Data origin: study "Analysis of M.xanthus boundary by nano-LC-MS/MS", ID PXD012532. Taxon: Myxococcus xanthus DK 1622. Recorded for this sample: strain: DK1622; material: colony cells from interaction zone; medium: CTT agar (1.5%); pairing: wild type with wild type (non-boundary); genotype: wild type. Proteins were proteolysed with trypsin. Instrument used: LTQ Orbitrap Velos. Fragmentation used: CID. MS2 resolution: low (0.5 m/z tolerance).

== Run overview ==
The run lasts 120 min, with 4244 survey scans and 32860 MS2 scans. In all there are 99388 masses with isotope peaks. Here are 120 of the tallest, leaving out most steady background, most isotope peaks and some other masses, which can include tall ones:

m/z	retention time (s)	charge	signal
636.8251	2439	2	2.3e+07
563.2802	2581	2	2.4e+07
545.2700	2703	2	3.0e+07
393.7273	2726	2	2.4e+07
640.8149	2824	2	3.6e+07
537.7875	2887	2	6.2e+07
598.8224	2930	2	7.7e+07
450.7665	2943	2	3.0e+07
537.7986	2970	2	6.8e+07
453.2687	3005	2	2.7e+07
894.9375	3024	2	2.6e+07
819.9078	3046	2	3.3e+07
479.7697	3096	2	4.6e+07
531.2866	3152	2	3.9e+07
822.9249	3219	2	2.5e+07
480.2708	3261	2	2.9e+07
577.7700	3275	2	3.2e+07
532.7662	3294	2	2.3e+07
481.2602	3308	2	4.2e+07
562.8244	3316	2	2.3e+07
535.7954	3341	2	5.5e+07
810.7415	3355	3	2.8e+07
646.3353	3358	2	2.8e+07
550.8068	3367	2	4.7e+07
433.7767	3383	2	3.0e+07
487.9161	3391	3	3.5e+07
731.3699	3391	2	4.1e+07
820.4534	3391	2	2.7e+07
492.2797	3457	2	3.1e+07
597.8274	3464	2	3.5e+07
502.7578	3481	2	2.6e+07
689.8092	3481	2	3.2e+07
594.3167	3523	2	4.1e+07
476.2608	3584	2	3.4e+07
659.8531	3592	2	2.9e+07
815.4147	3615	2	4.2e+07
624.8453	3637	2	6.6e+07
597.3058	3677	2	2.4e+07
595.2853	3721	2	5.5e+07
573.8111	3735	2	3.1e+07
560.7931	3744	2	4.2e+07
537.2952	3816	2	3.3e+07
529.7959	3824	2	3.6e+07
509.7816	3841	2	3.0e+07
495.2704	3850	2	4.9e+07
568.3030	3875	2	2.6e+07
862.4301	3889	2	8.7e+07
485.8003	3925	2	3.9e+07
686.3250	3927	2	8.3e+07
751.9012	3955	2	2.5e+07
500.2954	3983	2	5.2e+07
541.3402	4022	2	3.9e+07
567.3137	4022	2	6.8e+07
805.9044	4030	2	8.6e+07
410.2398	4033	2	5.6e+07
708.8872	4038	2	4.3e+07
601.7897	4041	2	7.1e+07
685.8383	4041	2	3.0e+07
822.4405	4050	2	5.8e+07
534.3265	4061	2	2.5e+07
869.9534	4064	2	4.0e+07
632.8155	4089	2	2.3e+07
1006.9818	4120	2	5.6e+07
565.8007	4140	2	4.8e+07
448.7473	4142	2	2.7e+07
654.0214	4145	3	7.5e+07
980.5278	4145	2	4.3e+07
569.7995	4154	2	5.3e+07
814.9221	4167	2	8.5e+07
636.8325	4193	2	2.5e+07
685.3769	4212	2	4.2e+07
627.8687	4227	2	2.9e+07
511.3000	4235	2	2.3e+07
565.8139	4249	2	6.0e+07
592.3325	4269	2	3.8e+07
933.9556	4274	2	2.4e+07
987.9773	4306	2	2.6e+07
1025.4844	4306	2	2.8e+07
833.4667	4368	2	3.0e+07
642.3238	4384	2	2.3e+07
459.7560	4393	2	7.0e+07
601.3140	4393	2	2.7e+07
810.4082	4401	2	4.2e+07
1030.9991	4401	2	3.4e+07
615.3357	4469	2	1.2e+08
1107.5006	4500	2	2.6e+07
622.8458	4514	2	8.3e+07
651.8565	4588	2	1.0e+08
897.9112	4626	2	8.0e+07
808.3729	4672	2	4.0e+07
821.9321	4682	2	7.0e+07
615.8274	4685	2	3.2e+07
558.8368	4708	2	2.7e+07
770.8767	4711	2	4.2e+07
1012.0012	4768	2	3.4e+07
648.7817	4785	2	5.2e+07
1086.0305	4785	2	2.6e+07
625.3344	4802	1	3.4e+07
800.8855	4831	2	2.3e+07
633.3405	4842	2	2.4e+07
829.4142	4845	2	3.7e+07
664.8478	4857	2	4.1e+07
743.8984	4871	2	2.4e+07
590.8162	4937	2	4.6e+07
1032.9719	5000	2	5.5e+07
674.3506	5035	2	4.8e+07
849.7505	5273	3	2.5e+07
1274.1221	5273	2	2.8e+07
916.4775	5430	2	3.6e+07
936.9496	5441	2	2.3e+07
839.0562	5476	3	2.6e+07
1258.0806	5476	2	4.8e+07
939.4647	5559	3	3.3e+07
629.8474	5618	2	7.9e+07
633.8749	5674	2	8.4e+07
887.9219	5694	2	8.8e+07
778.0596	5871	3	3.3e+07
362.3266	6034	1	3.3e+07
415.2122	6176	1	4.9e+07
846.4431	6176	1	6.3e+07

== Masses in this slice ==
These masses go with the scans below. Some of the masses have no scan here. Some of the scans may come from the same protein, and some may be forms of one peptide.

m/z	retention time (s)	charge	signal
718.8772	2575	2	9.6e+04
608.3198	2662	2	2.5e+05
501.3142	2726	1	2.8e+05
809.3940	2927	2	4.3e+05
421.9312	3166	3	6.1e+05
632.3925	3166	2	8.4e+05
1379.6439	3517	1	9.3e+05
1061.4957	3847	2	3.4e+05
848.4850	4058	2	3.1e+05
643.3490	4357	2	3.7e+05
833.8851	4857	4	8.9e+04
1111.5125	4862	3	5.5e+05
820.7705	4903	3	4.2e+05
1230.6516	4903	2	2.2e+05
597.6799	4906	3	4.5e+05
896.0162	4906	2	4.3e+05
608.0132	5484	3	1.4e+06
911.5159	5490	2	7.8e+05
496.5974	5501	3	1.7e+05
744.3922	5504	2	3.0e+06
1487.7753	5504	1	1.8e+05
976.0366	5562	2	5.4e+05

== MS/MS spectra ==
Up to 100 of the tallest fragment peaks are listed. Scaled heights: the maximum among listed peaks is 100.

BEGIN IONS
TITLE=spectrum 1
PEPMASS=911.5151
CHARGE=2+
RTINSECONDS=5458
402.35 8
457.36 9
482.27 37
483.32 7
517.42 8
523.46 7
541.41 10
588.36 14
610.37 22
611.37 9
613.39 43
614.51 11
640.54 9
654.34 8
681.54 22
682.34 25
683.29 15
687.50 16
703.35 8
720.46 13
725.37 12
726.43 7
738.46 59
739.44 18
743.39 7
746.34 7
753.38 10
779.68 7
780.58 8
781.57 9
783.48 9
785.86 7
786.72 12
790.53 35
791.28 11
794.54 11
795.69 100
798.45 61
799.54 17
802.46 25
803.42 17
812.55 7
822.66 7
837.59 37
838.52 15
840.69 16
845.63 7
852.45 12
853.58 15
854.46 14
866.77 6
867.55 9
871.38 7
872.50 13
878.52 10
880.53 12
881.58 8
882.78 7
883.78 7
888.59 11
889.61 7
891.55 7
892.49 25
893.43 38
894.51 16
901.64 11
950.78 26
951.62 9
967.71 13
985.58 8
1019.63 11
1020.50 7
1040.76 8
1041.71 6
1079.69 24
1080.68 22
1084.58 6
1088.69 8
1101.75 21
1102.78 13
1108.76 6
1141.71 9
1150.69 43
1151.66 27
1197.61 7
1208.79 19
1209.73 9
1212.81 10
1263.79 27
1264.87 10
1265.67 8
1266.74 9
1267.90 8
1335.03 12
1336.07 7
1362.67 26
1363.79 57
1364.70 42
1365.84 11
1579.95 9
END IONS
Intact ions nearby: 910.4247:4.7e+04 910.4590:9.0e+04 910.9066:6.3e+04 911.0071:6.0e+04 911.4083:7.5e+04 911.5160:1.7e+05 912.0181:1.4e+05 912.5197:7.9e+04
Putative peptide: MTPSAALAEIVGAKPLPR (99%)
Protein: DNA topoisomerase domain protein (MXAN_1532, Q1DC39)
Labelled peaks:
mz,ion
482.27,y4
610.37,y5 +K
681.54,y6 +A
738.46,y7 +G
837.59,y8 +V
1079.69,y10 +EI
1150.69,y11 +A
1263.79,y12 +L
703.35,y14^2 +AA
795.69,y16^2 +PS
743.39,b8
872.50,b9 +E
985.58,b10 +I
1084.58,b11 +V
1141.71,b12 +G
720.46,y7-H2O
654.34,b7-H2O
725.37,b8-H2O
483.32,y4 iso1
611.37,y5 iso1
726.43,b8-H2O iso1
739.44,y7 iso1
838.52,y8 iso1
1151.66,y11 iso1
1264.87,y12 iso1

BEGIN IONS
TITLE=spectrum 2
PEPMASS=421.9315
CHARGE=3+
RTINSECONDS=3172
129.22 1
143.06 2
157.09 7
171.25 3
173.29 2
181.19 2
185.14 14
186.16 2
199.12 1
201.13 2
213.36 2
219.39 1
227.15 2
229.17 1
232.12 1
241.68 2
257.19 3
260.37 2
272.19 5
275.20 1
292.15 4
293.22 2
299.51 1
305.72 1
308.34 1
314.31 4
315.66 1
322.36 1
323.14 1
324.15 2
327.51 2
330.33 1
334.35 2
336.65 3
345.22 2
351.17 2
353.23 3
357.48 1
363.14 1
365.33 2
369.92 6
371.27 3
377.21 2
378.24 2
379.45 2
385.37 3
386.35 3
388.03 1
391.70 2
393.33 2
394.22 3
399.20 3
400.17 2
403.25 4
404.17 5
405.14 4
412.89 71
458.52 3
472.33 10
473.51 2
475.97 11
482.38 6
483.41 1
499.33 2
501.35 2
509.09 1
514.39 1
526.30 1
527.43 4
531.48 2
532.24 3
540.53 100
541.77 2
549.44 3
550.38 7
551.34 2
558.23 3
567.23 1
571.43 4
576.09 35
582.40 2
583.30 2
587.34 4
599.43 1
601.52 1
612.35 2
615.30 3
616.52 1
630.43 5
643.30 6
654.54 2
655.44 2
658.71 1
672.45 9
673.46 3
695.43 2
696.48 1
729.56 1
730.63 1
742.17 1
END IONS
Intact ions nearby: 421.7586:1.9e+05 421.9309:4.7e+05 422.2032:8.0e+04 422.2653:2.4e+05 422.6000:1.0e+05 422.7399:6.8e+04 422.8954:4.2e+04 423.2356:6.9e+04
Relative to scan 1, the neutral mass is about 558.24 Da lighter. Shared peaks include that scan's y4. Shifted by that mass: scan 1's b8 to 185.14 (b2 here), b9 to 314.31 (b3 here).
Putative peptide: LAEIVGAKPLPR (99%)
Protein: DNA topoisomerase domain protein (MXAN_1532, Q1DC39)
Labelled peaks:
mz,ion
272.19,y2 +PR
385.37,y3 +L
482.38,y4 +P
475.97,y9^2
540.53,y10^2 +E
576.09,y11^2 +A
185.14,b2 +LA
314.31,b3 +E
483.41,y4 iso1

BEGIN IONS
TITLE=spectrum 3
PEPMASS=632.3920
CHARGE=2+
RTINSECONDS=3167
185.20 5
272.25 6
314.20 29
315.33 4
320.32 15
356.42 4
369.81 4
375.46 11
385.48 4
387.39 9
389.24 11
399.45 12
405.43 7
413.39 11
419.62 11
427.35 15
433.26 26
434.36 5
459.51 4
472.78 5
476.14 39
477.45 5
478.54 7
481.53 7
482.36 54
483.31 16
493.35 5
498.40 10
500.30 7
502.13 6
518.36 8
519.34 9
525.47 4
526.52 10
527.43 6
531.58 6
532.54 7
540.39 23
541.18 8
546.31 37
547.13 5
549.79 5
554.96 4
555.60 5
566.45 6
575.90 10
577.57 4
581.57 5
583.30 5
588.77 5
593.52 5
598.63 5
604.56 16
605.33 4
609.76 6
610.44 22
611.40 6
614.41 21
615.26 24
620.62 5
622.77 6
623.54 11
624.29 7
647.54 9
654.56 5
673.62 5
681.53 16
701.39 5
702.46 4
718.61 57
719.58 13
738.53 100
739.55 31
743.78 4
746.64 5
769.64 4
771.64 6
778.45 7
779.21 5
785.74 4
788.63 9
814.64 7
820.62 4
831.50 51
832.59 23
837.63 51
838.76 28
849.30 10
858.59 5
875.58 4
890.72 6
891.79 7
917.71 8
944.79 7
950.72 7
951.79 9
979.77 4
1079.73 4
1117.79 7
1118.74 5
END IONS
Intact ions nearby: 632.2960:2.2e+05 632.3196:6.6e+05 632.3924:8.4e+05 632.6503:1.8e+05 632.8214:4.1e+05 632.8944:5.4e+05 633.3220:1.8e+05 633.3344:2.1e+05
The same neutral mass as scan 2, at another charge and at about the same time. Shared peaks include that scan's b2, b3, y2, y4, y9^2, y10^2 and y11^2.
Putative peptide: LAEIVGAKPLPR (99%)
Protein: DNA topoisomerase domain protein (MXAN_1532, Q1DC39)
Labelled peaks:
mz,ion
272.25,y2 +PR
482.36,y4 +PL
610.44,y5 +K
681.53,y6 +A
738.53,y7 +G
369.81,y7^2
837.63,y8 +V
419.62,y8^2
950.72,y9 +I
476.14,y9^2
1079.73,y10 +E
540.39,y10^2
575.90,y11^2 +A
185.20,b2 +LA
314.20,b3 +E
427.35,b4 +I
526.52,b5 +V
654.56,b7 +GA
593.52,y5-NH3
820.62,y8-NH3
498.40,a5
623.54,p-H2O^2
483.31,y4 iso1
611.40,y5 iso1
739.55,y7 iso1
838.76,y8 iso1

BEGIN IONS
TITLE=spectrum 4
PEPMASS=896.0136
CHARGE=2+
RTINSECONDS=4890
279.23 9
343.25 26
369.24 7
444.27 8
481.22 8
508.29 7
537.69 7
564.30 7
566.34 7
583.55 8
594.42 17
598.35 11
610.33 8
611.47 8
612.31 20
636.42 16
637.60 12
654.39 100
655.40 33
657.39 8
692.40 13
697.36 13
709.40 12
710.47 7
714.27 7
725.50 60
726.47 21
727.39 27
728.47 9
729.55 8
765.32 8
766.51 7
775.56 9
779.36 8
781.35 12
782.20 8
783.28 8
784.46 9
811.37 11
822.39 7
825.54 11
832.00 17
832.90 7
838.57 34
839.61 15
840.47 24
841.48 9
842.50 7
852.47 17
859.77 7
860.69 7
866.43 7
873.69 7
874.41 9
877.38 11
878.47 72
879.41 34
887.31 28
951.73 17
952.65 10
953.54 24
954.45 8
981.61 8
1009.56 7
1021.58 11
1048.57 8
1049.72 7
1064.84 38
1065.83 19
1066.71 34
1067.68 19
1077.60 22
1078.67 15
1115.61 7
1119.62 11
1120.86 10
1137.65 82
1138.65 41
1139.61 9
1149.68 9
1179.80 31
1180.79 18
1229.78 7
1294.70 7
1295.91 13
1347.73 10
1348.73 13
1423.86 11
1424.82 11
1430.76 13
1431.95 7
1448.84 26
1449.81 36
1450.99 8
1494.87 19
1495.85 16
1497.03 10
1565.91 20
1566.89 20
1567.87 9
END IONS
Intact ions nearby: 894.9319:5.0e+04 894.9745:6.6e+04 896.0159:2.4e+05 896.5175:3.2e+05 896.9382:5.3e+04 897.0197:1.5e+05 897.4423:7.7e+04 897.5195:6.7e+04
Putative peptide: KPAAEDDLLLAPLTPVK (99%)
Protein: PEGA domain-containing protein (MXAN_5738, Q1D0E8)
Labelled peaks:
mz,ion
343.25,y3 +PVK
444.27,y4 +T
654.39,y6 +PL
725.50,y7 +A
838.57,y8 +L
951.73,y9 +L
1064.84,y10 +L
1179.80,y11 +D
1294.70,y12 +D
1423.86,y13 +E
1494.87,y14 +A
1565.91,y15 +A
832.00,y16^2 +P
612.31,b6
727.39,b7 +D
840.47,b8 +L
953.54,b9 +L
1066.71,b10 +L
1137.65,b11 +A
1347.73,b13 +PL
1448.84,b14 +T
636.42,y6-H2O
279.23,b3-H2O
594.42,b6-H2O
709.40,b7-H2O
822.39,b8-H2O
1048.57,b10-H2O
1119.62,b11-H2O
1430.76,b14-H2O
887.31,p-H2O^2
655.40,y6 iso1
726.47,y7 iso1
728.47,b7 iso1
839.61,y8 iso1
841.48,b8 iso1
952.65,y9 iso1
954.45,b9 iso1
1065.83,y10 iso1
1067.68,b10 iso1
1138.65,b11 iso1
1180.79,y11 iso1
1424.82,y13 iso1
1495.85,y14 iso1
1566.89,y15 iso1

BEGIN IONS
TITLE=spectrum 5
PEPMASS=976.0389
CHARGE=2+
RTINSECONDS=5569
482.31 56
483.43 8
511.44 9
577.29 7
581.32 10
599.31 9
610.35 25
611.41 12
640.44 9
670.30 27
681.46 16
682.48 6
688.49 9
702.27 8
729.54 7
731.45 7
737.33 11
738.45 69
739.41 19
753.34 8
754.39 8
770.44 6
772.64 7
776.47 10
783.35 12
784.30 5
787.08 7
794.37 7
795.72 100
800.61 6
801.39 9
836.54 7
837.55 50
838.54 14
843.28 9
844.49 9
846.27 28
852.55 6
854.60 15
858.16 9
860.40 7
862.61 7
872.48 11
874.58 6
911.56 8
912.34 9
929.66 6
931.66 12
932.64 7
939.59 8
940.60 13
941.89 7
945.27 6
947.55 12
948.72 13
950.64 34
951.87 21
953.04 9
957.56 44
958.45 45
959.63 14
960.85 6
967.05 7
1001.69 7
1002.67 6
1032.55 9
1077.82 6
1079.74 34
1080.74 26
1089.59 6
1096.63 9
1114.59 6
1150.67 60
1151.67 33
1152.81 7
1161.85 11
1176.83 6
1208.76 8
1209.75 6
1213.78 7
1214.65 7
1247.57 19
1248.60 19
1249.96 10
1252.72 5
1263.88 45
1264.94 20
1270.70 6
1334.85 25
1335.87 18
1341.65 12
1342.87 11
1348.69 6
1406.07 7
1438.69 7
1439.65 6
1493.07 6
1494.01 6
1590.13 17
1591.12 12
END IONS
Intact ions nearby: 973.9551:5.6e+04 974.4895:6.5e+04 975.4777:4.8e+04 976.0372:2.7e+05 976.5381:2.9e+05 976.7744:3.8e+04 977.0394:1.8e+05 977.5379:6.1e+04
Relative to scan 1, the neutral mass is about 129.05 Da heavier. Shared peaks include that scan's y5, y6, y7, y8, y10, y11, y12 and y16^2. Shifted by that mass: scan 1's b8 to 872.48 (b9 here), b10 to 1114.59 (b11 here), b11 to 1213.78 (b12 here), b12 to 1270.70 (b13 here).
Putative peptide: EMTPSAALAEIVGAKPLPR (99%)
Protein: DNA topoisomerase domain protein (MXAN_1532, Q1DC39)
Labelled peaks:
mz,ion
482.31,y4
610.35,y5 +K
681.46,y6 +A
738.45,y7 +G
837.55,y8 +V
950.64,y9 +I
1079.74,y10 +E
1150.67,y11 +A
1263.88,y12 +L
1334.85,y13 +A
795.72,y16^2 +PSA
846.27,y17^2 +T
911.56,y18^2 +M
801.39,b8
872.48,b9 +A
1114.59,b11 +EI
1213.78,b12 +V
1270.70,b13 +G
1341.65,b14 +A
599.31,b6-H2O
670.30,b7-H2O
783.35,b8-H2O
1096.63,b11-H2O
1252.72,b13-H2O
967.05,p-H2O^2
483.43,y4 iso1
611.41,y5 iso1
682.48,y6 iso1
739.41,y7 iso1
784.30,b8-H2O iso1
838.54,y8 iso1
1080.74,y10 iso1
1151.67,y11 iso1
1264.94,y12 iso1
1335.87,y13 iso1

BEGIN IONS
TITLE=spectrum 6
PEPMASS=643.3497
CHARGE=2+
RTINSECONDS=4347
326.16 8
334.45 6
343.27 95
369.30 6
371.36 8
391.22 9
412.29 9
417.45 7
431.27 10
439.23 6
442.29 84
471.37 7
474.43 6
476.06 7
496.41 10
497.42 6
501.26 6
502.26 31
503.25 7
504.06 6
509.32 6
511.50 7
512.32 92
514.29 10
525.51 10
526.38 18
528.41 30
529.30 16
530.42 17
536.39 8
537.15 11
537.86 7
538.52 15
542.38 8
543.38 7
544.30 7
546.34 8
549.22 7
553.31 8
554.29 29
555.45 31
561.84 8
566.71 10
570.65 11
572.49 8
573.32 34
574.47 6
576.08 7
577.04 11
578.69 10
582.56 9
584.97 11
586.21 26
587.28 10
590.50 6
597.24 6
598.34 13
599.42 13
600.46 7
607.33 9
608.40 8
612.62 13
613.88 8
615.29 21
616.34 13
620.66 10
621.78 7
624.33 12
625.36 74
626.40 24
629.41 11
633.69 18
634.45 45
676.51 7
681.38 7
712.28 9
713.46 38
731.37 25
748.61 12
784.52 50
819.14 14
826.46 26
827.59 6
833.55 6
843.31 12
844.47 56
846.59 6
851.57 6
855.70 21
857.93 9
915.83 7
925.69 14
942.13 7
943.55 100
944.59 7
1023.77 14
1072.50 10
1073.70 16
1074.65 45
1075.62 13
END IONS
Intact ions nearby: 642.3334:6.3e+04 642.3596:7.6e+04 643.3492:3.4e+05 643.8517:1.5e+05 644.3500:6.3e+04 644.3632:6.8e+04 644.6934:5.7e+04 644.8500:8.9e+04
Putative peptide: FDPAAAASLVPAR (99%)
Protein: TonB-dependent receptor (MXAN_7331, Q1CVX9)
Labelled peaks:
mz,ion
343.27,y3 +PAR
442.29,y4 +V
555.45,y5 +L
713.46,y7 +AS
784.52,y8 +A
1023.77,y11 +PAA
512.32,y11^2
431.27,b4
502.26,b5 +A
573.32,b6 +A
731.37,b8 +AS
844.47,b9 +L
943.55,b10 +V
826.46,b9-H2O
634.45,p-H2O^2
503.25,b5 iso1
574.47,b6 iso1
827.59,b9-H2O iso1
944.59,b10 iso1

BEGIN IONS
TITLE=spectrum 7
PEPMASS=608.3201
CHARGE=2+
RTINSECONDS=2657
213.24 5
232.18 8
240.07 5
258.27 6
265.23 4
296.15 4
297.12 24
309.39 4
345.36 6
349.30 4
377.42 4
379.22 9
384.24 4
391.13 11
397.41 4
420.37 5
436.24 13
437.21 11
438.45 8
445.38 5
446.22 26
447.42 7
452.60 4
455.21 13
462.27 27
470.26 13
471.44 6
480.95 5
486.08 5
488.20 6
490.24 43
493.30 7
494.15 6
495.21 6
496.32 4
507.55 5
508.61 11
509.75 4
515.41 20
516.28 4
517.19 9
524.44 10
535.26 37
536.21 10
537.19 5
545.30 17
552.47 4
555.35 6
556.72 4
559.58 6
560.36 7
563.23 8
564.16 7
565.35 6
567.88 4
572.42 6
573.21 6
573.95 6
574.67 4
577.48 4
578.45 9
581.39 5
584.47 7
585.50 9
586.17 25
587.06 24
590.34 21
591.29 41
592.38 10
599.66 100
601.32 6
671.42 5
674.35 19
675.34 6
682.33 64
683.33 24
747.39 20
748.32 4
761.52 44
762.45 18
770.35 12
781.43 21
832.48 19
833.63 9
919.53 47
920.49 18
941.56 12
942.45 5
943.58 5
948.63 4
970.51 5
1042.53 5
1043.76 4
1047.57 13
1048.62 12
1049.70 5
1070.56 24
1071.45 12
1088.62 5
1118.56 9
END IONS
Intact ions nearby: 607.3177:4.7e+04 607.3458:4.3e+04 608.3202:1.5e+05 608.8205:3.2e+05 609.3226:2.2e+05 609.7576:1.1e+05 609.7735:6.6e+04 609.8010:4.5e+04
Putative peptide: PAQSASEVTLGR (99%)
Protein: TonB-dependent receptor (MXAN_7331, Q1CVX9)
Labelled peaks:
mz,ion
232.18,y2 +GR
446.22,y4 +TL
545.30,y5 +V
674.35,y6 +E
761.52,y7 +S
832.48,y8 +A
919.53,y9 +S
1047.57,y10 +Q
524.44,y10^2
1118.56,y11 +A
297.12,b3 +PAQ
384.24,b4 +S
455.21,b5 +A
671.42,b7 +SE
770.35,b8 +V
599.66,p-H2O^2
447.42,y4 iso1
675.34,y6 iso1
762.45,y7 iso1
833.63,y8 iso1
920.49,y9 iso1

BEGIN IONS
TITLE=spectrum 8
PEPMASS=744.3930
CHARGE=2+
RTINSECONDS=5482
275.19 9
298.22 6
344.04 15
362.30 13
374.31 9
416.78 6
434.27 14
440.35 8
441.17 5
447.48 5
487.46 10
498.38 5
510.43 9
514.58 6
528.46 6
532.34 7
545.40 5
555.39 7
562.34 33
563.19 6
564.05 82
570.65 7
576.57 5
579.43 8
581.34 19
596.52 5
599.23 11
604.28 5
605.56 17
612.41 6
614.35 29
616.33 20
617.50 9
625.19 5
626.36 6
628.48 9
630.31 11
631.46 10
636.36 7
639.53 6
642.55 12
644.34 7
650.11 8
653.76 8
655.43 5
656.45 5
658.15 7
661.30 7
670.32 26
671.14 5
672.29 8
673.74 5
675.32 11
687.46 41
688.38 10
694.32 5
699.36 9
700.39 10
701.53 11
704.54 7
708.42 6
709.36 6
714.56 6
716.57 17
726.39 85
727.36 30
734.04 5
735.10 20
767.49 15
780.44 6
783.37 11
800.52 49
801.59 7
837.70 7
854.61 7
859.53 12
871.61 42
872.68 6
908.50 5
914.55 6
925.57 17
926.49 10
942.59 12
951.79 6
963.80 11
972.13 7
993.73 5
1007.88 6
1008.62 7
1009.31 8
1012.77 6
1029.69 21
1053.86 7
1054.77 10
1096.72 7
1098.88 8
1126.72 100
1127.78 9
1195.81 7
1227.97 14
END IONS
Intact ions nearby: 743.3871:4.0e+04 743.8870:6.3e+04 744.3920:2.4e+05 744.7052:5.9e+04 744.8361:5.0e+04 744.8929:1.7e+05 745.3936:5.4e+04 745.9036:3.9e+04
Against scan 5, the neutral mass is about 463.29 Da lighter. Shifted by that mass: that scan's y7 to 275.19 (y3 here), y8 to 374.31 (y4 here), y9 to 487.46 (y5 here), y10 to 616.33 (y6 here), y11 to 687.46 (y7 here).
Putative peptide: EMTPSAALAEIVGAK (99%)
Protein: DNA topoisomerase domain protein (MXAN_1532, Q1DC39)
Labelled peaks:
mz,ion
275.19,y3 +GAK
374.31,y4 +V
487.46,y5 +I
616.33,y6 +E
687.46,y7 +A
800.52,y8 +L
871.61,y9 +A
942.59,y10 +A
1029.69,y11 +S
1126.72,y12 +P
564.05,y12^2
614.35,y13^2 +T
362.30,b3 +EMT
925.57,y10-NH3
599.23,b6-H2O
670.32,b7-H2O
783.37,b8-H2O
617.50,y6 iso1
671.14,b7-H2O iso1
872.68,y9 iso1
926.49,y10-NH3 iso1
1127.78,y12 iso1

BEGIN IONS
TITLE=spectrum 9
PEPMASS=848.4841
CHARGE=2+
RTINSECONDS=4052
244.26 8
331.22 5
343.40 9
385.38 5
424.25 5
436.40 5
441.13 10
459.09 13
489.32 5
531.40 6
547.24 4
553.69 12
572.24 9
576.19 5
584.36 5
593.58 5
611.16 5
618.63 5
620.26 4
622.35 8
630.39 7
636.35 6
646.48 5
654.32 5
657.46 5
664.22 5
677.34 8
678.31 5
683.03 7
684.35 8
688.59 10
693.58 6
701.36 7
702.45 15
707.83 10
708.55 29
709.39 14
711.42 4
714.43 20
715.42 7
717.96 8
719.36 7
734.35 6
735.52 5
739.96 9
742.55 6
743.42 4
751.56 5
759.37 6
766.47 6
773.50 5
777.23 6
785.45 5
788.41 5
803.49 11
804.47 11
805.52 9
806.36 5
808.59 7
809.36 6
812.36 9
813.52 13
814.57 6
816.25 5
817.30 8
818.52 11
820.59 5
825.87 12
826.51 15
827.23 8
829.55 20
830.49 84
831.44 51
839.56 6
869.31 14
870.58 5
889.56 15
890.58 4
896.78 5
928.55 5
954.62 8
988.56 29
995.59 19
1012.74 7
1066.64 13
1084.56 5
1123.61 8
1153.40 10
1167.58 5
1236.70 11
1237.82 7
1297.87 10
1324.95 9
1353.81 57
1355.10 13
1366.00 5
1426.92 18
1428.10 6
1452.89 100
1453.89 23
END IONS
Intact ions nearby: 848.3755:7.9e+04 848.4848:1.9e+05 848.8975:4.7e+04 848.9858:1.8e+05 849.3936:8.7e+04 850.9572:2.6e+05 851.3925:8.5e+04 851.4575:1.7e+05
Putative peptide: LRPLLDTSVATADVPK (99%)
Protein: PEGA domain-containing protein (MXAN_5738, Q1D0E8)
Labelled peaks:
mz,ion
244.26,y2 +PK
343.40,y3 +V
630.39,y6 +TAD
701.36,y7 +A
988.56,y10 +TSV
1426.92,y14
593.58,b5
708.55,b6 +D
995.59,b9 +TSV
1066.64,b10 +A
1353.81,b13 +TAD
1452.89,b14 +V
684.35,y7-NH3
870.58,y9-NH3
839.56,p-H2O^2
709.39,b6 iso1
1428.10,y14 iso1
1453.89,b14 iso1

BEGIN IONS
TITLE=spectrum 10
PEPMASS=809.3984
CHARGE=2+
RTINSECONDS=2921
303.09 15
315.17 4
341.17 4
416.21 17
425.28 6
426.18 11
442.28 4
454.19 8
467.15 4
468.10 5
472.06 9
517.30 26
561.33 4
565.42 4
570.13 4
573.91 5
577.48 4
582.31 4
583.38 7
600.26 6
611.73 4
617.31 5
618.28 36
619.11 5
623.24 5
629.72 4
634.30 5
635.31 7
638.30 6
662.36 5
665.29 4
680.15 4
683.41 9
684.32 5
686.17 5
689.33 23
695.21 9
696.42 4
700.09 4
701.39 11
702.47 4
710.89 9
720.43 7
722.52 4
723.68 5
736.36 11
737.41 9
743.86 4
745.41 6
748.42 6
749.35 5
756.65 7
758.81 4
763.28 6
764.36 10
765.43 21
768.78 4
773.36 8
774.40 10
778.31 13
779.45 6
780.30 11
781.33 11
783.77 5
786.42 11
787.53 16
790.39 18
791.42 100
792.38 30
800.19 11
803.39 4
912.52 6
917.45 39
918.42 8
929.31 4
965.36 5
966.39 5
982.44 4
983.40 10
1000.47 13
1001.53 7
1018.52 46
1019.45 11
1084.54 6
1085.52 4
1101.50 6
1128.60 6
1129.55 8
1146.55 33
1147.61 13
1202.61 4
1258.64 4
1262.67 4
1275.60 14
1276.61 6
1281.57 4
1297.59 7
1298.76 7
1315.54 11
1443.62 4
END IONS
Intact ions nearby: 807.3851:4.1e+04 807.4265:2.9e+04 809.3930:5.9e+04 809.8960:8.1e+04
Putative peptide: GDGLEQTNNATTLGAR (99%)
Protein: TonB-dependent receptor (MXAN_7331, Q1CVX9)
Labelled peaks:
mz,ion
303.09,y3 +GAR
416.21,y4 +L
517.30,y5 +T
618.28,y6 +T
689.33,y7 +A
803.39,y8 +N
917.45,y9 +N
1018.52,y10 +T
1146.55,y11 +Q
1275.60,y12 +E
638.30,y12^2
781.33,y15^2 +DGL
472.06,b5
600.26,b6 +Q
701.39,b7 +T
929.31,b9 +NN
1101.50,b11 +AT
1202.61,b12 +T
1315.54,b13 +L
1443.62,b15 +GA
786.42,y8-NH3
1128.60,y11-H2O
1129.55,y11-NH3
1258.64,y12-NH3
454.19,b5-H2O
582.31,b6-H2O
683.41,b7-H2O
982.44,b10-H2O
983.40,b10-NH3
1297.59,b13-H2O
315.17,a4
1000.47,b10 or y10-H2O
800.19,p-H2O^2
619.11,y6 iso1
702.47,b7 iso1
918.42,y9 iso1
1019.45,y10 iso1
1147.61,y11 iso1
1276.61,y12 iso1

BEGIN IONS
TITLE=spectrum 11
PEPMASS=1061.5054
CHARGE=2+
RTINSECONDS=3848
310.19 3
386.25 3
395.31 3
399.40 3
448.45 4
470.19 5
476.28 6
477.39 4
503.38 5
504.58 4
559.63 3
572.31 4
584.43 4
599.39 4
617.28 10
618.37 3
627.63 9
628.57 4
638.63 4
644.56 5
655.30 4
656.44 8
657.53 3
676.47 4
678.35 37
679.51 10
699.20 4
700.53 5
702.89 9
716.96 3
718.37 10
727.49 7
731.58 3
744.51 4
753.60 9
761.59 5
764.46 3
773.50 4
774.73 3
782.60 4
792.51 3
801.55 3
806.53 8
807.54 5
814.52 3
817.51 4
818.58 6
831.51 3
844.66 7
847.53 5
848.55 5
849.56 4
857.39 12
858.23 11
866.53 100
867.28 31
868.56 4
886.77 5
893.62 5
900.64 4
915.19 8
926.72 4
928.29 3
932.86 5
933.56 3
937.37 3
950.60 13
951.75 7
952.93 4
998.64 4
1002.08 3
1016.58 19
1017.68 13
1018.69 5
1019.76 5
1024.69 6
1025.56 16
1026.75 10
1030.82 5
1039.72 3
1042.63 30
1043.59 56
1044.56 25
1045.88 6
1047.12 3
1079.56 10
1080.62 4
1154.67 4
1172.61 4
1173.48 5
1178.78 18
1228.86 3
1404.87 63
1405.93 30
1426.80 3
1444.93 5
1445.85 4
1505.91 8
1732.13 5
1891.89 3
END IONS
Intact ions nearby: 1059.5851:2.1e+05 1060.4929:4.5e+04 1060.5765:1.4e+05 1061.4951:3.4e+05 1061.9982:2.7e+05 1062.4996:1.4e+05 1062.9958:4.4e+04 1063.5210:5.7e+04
Putative peptide: FAGDPETPEVEGSKPWYGR (99%)
Protein: PEGA domain-containing protein (MXAN_5738, Q1D0E8)
Labelled peaks:
mz,ion
395.31,y3 +YGR
678.35,y5 +PW
806.53,y6 +K
893.62,y7 +S
950.60,y8 +G
1079.56,y9 +E
1178.78,y10 +V
1404.87,y12 +PE
702.89,y12^2
1505.91,y13 +T
753.60,y13^2
866.53,y15^2 +PE
617.28,b6
718.37,b7 +T
1043.59,b10 +PEV
1172.61,b11 +E
1444.93,b14 +GSK
933.56,y8-NH3
470.19,b5-H2O
599.39,b6-H2O
700.53,b7-H2O
1025.56,b10-H2O
1154.67,b11-H2O
1426.80,b14-H2O
618.37,b6 iso1
679.51,y5 iso1
951.75,y8 iso1
1026.75,b10-H2O iso1
1044.56,b10 iso1
1080.62,y9 iso1
1405.93,y12 iso1
1445.85,b14 iso1

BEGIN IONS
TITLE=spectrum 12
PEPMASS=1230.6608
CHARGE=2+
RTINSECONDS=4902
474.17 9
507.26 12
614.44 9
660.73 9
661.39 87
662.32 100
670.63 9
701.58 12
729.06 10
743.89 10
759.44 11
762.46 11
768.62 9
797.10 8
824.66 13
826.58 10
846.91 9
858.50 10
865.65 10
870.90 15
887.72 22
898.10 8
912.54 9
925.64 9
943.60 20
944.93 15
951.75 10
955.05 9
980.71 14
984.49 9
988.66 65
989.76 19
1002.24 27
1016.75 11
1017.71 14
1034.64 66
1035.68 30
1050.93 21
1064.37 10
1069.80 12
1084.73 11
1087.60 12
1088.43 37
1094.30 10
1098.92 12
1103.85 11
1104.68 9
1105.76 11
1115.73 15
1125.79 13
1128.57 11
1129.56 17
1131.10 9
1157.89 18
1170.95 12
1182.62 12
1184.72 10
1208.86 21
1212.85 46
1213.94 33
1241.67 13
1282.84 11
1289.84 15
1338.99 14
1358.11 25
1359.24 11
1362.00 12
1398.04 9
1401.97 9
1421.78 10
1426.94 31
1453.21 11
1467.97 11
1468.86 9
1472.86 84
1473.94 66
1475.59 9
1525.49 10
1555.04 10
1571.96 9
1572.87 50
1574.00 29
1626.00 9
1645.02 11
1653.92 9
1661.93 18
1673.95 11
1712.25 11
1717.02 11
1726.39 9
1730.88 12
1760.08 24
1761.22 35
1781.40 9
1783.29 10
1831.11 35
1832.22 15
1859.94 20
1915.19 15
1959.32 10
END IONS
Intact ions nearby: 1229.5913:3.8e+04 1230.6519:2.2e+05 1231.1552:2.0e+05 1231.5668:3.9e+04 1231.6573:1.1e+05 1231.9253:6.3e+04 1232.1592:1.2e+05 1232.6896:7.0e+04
Against scan 9, the neutral mass is about 764.35 Da heavier. Shared peaks include scan 9's y7, y10 and y14. Moved by the same mass: scan 9's b6 to 1472.86 (b13 here), b9 to 1760.08 (b16 here), b10 to 1831.11 (b17 here).
Putative peptide: TYEVTGNLRPLLDTSVATADVPK (99%)
Protein: PEGA domain-containing protein (MXAN_5738, Q1D0E8)
Labelled peaks:
mz,ion
701.58,y7
887.72,y9 +SV
988.66,y10 +T
1426.94,y14
1098.92,y21^2
1034.64,b9
1472.86,b13
1760.08,b16 +TSV
1831.11,b17 +A
1016.75,b9-H2O
1017.71,b9-NH3
1915.19,b18-NH3
1103.85,y11 or a10
989.76,y10 iso1
1035.68,b9 iso1
1473.94,b13 iso1
1832.22,b17 iso1

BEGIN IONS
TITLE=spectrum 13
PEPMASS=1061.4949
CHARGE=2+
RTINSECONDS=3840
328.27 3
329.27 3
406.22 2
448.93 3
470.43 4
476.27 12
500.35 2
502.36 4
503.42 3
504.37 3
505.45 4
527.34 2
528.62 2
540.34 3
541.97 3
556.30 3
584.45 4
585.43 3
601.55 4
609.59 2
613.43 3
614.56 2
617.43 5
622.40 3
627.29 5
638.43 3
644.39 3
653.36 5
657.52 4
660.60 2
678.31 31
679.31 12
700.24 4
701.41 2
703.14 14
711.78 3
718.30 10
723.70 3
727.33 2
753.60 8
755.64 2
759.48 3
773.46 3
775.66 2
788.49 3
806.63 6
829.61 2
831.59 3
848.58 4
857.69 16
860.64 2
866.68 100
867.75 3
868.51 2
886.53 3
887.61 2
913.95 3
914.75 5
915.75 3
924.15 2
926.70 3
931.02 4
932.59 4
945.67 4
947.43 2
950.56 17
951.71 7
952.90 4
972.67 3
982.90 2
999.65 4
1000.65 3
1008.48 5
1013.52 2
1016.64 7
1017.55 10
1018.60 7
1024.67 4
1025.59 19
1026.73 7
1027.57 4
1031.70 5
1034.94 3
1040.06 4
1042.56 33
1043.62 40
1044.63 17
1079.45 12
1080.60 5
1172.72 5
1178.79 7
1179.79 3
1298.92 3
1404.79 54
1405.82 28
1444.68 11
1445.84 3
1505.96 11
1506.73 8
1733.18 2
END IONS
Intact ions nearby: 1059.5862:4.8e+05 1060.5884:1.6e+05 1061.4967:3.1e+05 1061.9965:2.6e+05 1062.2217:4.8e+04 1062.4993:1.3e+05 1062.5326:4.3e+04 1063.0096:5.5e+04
The same precursor as scan 11 and at about the same time. Shared peaks include scan 11's y8, y9, y10, y12, y12^2, y13, y13^2 and y15^2.
Putative peptide: FAGDPETPEVEGSKPWYGR (99%)
Protein: PEGA domain-containing protein (MXAN_5738, Q1D0E8)
Labelled peaks:
mz,ion
678.31,y5
806.63,y6 +K
950.56,y8 +GS
1079.45,y9 +E
1178.79,y10 +V
1404.79,y12 +PE
703.14,y12^2
1505.96,y13 +T
753.60,y13^2
866.68,y15^2 +PE
617.43,b6
718.30,b7 +T
1043.62,b10 +PEV
1172.72,b11 +E
1444.68,b14 +GSK
788.49,y6-H2O
932.59,y8-H2O
857.69,y15-H2O^2
700.24,b7-H2O
1025.59,b10-H2O
679.31,y5 iso1
951.71,y8 iso1
1026.73,b10-H2O iso1
1044.63,b10 iso1
1080.60,y9 iso1
1179.79,y10 iso1
1405.82,y12 iso1
1445.84,b14 iso1

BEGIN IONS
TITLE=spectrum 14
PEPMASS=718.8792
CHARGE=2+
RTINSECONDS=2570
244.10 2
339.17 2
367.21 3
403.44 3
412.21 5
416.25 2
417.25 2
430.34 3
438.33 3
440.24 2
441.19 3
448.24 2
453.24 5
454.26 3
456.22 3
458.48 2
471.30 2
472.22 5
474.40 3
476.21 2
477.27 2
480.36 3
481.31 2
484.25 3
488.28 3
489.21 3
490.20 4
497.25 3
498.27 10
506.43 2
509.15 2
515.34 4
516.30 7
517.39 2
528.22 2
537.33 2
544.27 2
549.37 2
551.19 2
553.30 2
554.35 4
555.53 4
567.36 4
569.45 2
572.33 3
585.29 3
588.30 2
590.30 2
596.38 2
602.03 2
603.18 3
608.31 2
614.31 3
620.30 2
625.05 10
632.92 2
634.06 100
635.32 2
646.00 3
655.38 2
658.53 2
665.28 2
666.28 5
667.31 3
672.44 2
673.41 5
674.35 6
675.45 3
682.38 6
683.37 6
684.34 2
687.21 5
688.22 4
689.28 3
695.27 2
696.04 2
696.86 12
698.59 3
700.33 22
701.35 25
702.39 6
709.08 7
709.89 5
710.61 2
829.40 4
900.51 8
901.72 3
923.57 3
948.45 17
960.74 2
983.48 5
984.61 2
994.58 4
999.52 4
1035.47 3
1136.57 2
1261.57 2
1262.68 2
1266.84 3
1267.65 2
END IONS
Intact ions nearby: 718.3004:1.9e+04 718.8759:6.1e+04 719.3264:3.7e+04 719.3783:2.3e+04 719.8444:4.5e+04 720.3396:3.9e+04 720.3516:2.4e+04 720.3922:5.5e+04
Putative peptide: AVPGLVASQHSGEGK (99%)
Protein: TonB-dependent receptor (MXAN_7331, Q1CVX9)
Labelled peaks:
mz,ion
614.31,y6
829.40,y8 +SQ
900.51,y9 +A
999.52,y10 +V
634.06,y13^2 +PGL
438.33,b5
537.33,b6 +V
608.31,b7 +A
695.27,b8 +S
625.05,y13-H2O^2
590.30,b7-H2O

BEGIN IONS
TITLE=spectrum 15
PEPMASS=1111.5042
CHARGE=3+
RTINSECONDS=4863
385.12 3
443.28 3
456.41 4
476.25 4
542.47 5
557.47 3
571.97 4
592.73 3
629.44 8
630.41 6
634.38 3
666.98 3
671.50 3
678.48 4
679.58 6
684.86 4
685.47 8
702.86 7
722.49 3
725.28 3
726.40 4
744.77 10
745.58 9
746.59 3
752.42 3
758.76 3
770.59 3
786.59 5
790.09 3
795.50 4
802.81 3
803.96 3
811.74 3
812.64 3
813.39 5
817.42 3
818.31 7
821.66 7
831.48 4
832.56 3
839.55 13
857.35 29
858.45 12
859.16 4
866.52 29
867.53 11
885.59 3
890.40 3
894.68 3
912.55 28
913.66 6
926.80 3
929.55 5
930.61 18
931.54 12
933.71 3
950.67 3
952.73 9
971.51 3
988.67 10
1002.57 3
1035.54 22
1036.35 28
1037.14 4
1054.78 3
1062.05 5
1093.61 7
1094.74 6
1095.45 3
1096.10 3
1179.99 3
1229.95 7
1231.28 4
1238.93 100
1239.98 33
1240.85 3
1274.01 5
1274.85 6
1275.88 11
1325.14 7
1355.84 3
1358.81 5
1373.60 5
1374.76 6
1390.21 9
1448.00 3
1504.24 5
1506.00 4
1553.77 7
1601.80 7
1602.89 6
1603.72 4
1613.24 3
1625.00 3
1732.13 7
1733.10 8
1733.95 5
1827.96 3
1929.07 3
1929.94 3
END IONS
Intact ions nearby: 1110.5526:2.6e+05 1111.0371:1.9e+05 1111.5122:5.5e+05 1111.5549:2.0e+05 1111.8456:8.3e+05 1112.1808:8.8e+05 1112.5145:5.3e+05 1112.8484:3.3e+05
Compared with scan 11, the neutral mass is about 1210.49 Da heavier. The peaks in common include scan 11's y5, y8, y13 and y15^2. Shifted by that mass: scan 11's b6 to 1827.96 (b18 here), b7 to 1929.07 (b19 here).
Putative peptide: LDPDDETAPGLSFAGDPETPEVEGSKPWYGR (90%)
Protein: PEGA domain-containing protein (MXAN_5738, Q1D0E8)
Labelled peaks:
mz,ion
678.48,y5
950.67,y8 +GSK
1506.00,y13
1732.13,y15 +PE
866.52,y15^2
952.73,y17^2 +GD
1238.93,y23^2
685.47,b6
786.59,b7 +T
857.35,b8 +A
1358.81,b13
1601.80,b16 +AGD
1827.96,b18 +PE
1929.07,b19 +T
839.55,b8-H2O
858.45,b8 iso1
1602.89,b16 iso1
1733.10,y15 iso1
1929.94,b19 iso1

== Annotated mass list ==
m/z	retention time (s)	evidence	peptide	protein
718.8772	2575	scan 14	AVPGLVASQHSGEGK	TonB-dependent receptor (Q1CVX9)
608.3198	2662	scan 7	PAQSASEVTLGR	TonB-dependent receptor (Q1CVX9)
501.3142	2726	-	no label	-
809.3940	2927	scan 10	GDGLEQTNNATTLGAR	TonB-dependent receptor (Q1CVX9)
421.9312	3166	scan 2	LAEIVGAKPLPR	DNA topoisomerase domain protein (Q1DC39)
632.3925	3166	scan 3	LAEIVGAKPLPR	DNA topoisomerase domain protein (Q1DC39)
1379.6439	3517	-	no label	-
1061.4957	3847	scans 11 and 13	FAGDPETPEVEGSKPWYGR	PEGA domain-containing protein (Q1D0E8)
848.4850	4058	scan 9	LRPLLDTSVATADVPK	PEGA domain-containing protein (Q1D0E8)
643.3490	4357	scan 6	FDPAAAASLVPAR	TonB-dependent receptor (Q1CVX9)
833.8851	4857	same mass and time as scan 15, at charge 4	LDPDDETAPGLSFAGDPETPEVEGSKPWYGR	PEGA domain-containing protein (Q1D0E8)
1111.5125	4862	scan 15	LDPDDETAPGLSFAGDPETPEVEGSKPWYGR	PEGA domain-containing protein (Q1D0E8)
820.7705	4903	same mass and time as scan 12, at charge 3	TYEVTGNLRPLLDTSVATADVPK	PEGA domain-containing protein (Q1D0E8)
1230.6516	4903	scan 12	TYEVTGNLRPLLDTSVATADVPK	PEGA domain-containing protein (Q1D0E8)
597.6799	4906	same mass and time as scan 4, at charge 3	KPAAEDDLLLAPLTPVK	PEGA domain-containing protein (Q1D0E8)
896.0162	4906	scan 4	KPAAEDDLLLAPLTPVK	PEGA domain-containing protein (Q1D0E8)
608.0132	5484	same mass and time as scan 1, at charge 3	MTPSAALAEIVGAKPLPR	DNA topoisomerase domain protein (Q1DC39)
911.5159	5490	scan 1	MTPSAALAEIVGAKPLPR	DNA topoisomerase domain protein (Q1DC39)
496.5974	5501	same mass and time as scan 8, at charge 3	EMTPSAALAEIVGAK	DNA topoisomerase domain protein (Q1DC39)
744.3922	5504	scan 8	EMTPSAALAEIVGAK	DNA topoisomerase domain protein (Q1DC39)
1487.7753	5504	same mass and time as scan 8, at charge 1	EMTPSAALAEIVGAK	DNA topoisomerase domain protein (Q1DC39)
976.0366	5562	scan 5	EMTPSAALAEIVGAKPLPR	DNA topoisomerase domain protein (Q1DC39)

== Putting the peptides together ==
- Scans 1, 2, 3, 5 and 8: 4 peptides of DNA topoisomerase domain protein (MXAN_1532, Q1DC39). These scans cover residues 32-50 of its 105 residues.
- Scans 4, 9, 11, 12, 13 and 15: 5 peptides of PEGA domain-containing protein (MXAN_5738, Q1D0E8). These scans cover residues 65-81, 214-236 and 246-276 of its 345 residues.
- Scans 6, 7, 10 and 14: 4 peptides of TonB-dependent receptor (MXAN_7331, Q1CVX9). These scans cover residues 159-170, 187-201, 432-447 and 773-785 of its 803 residues.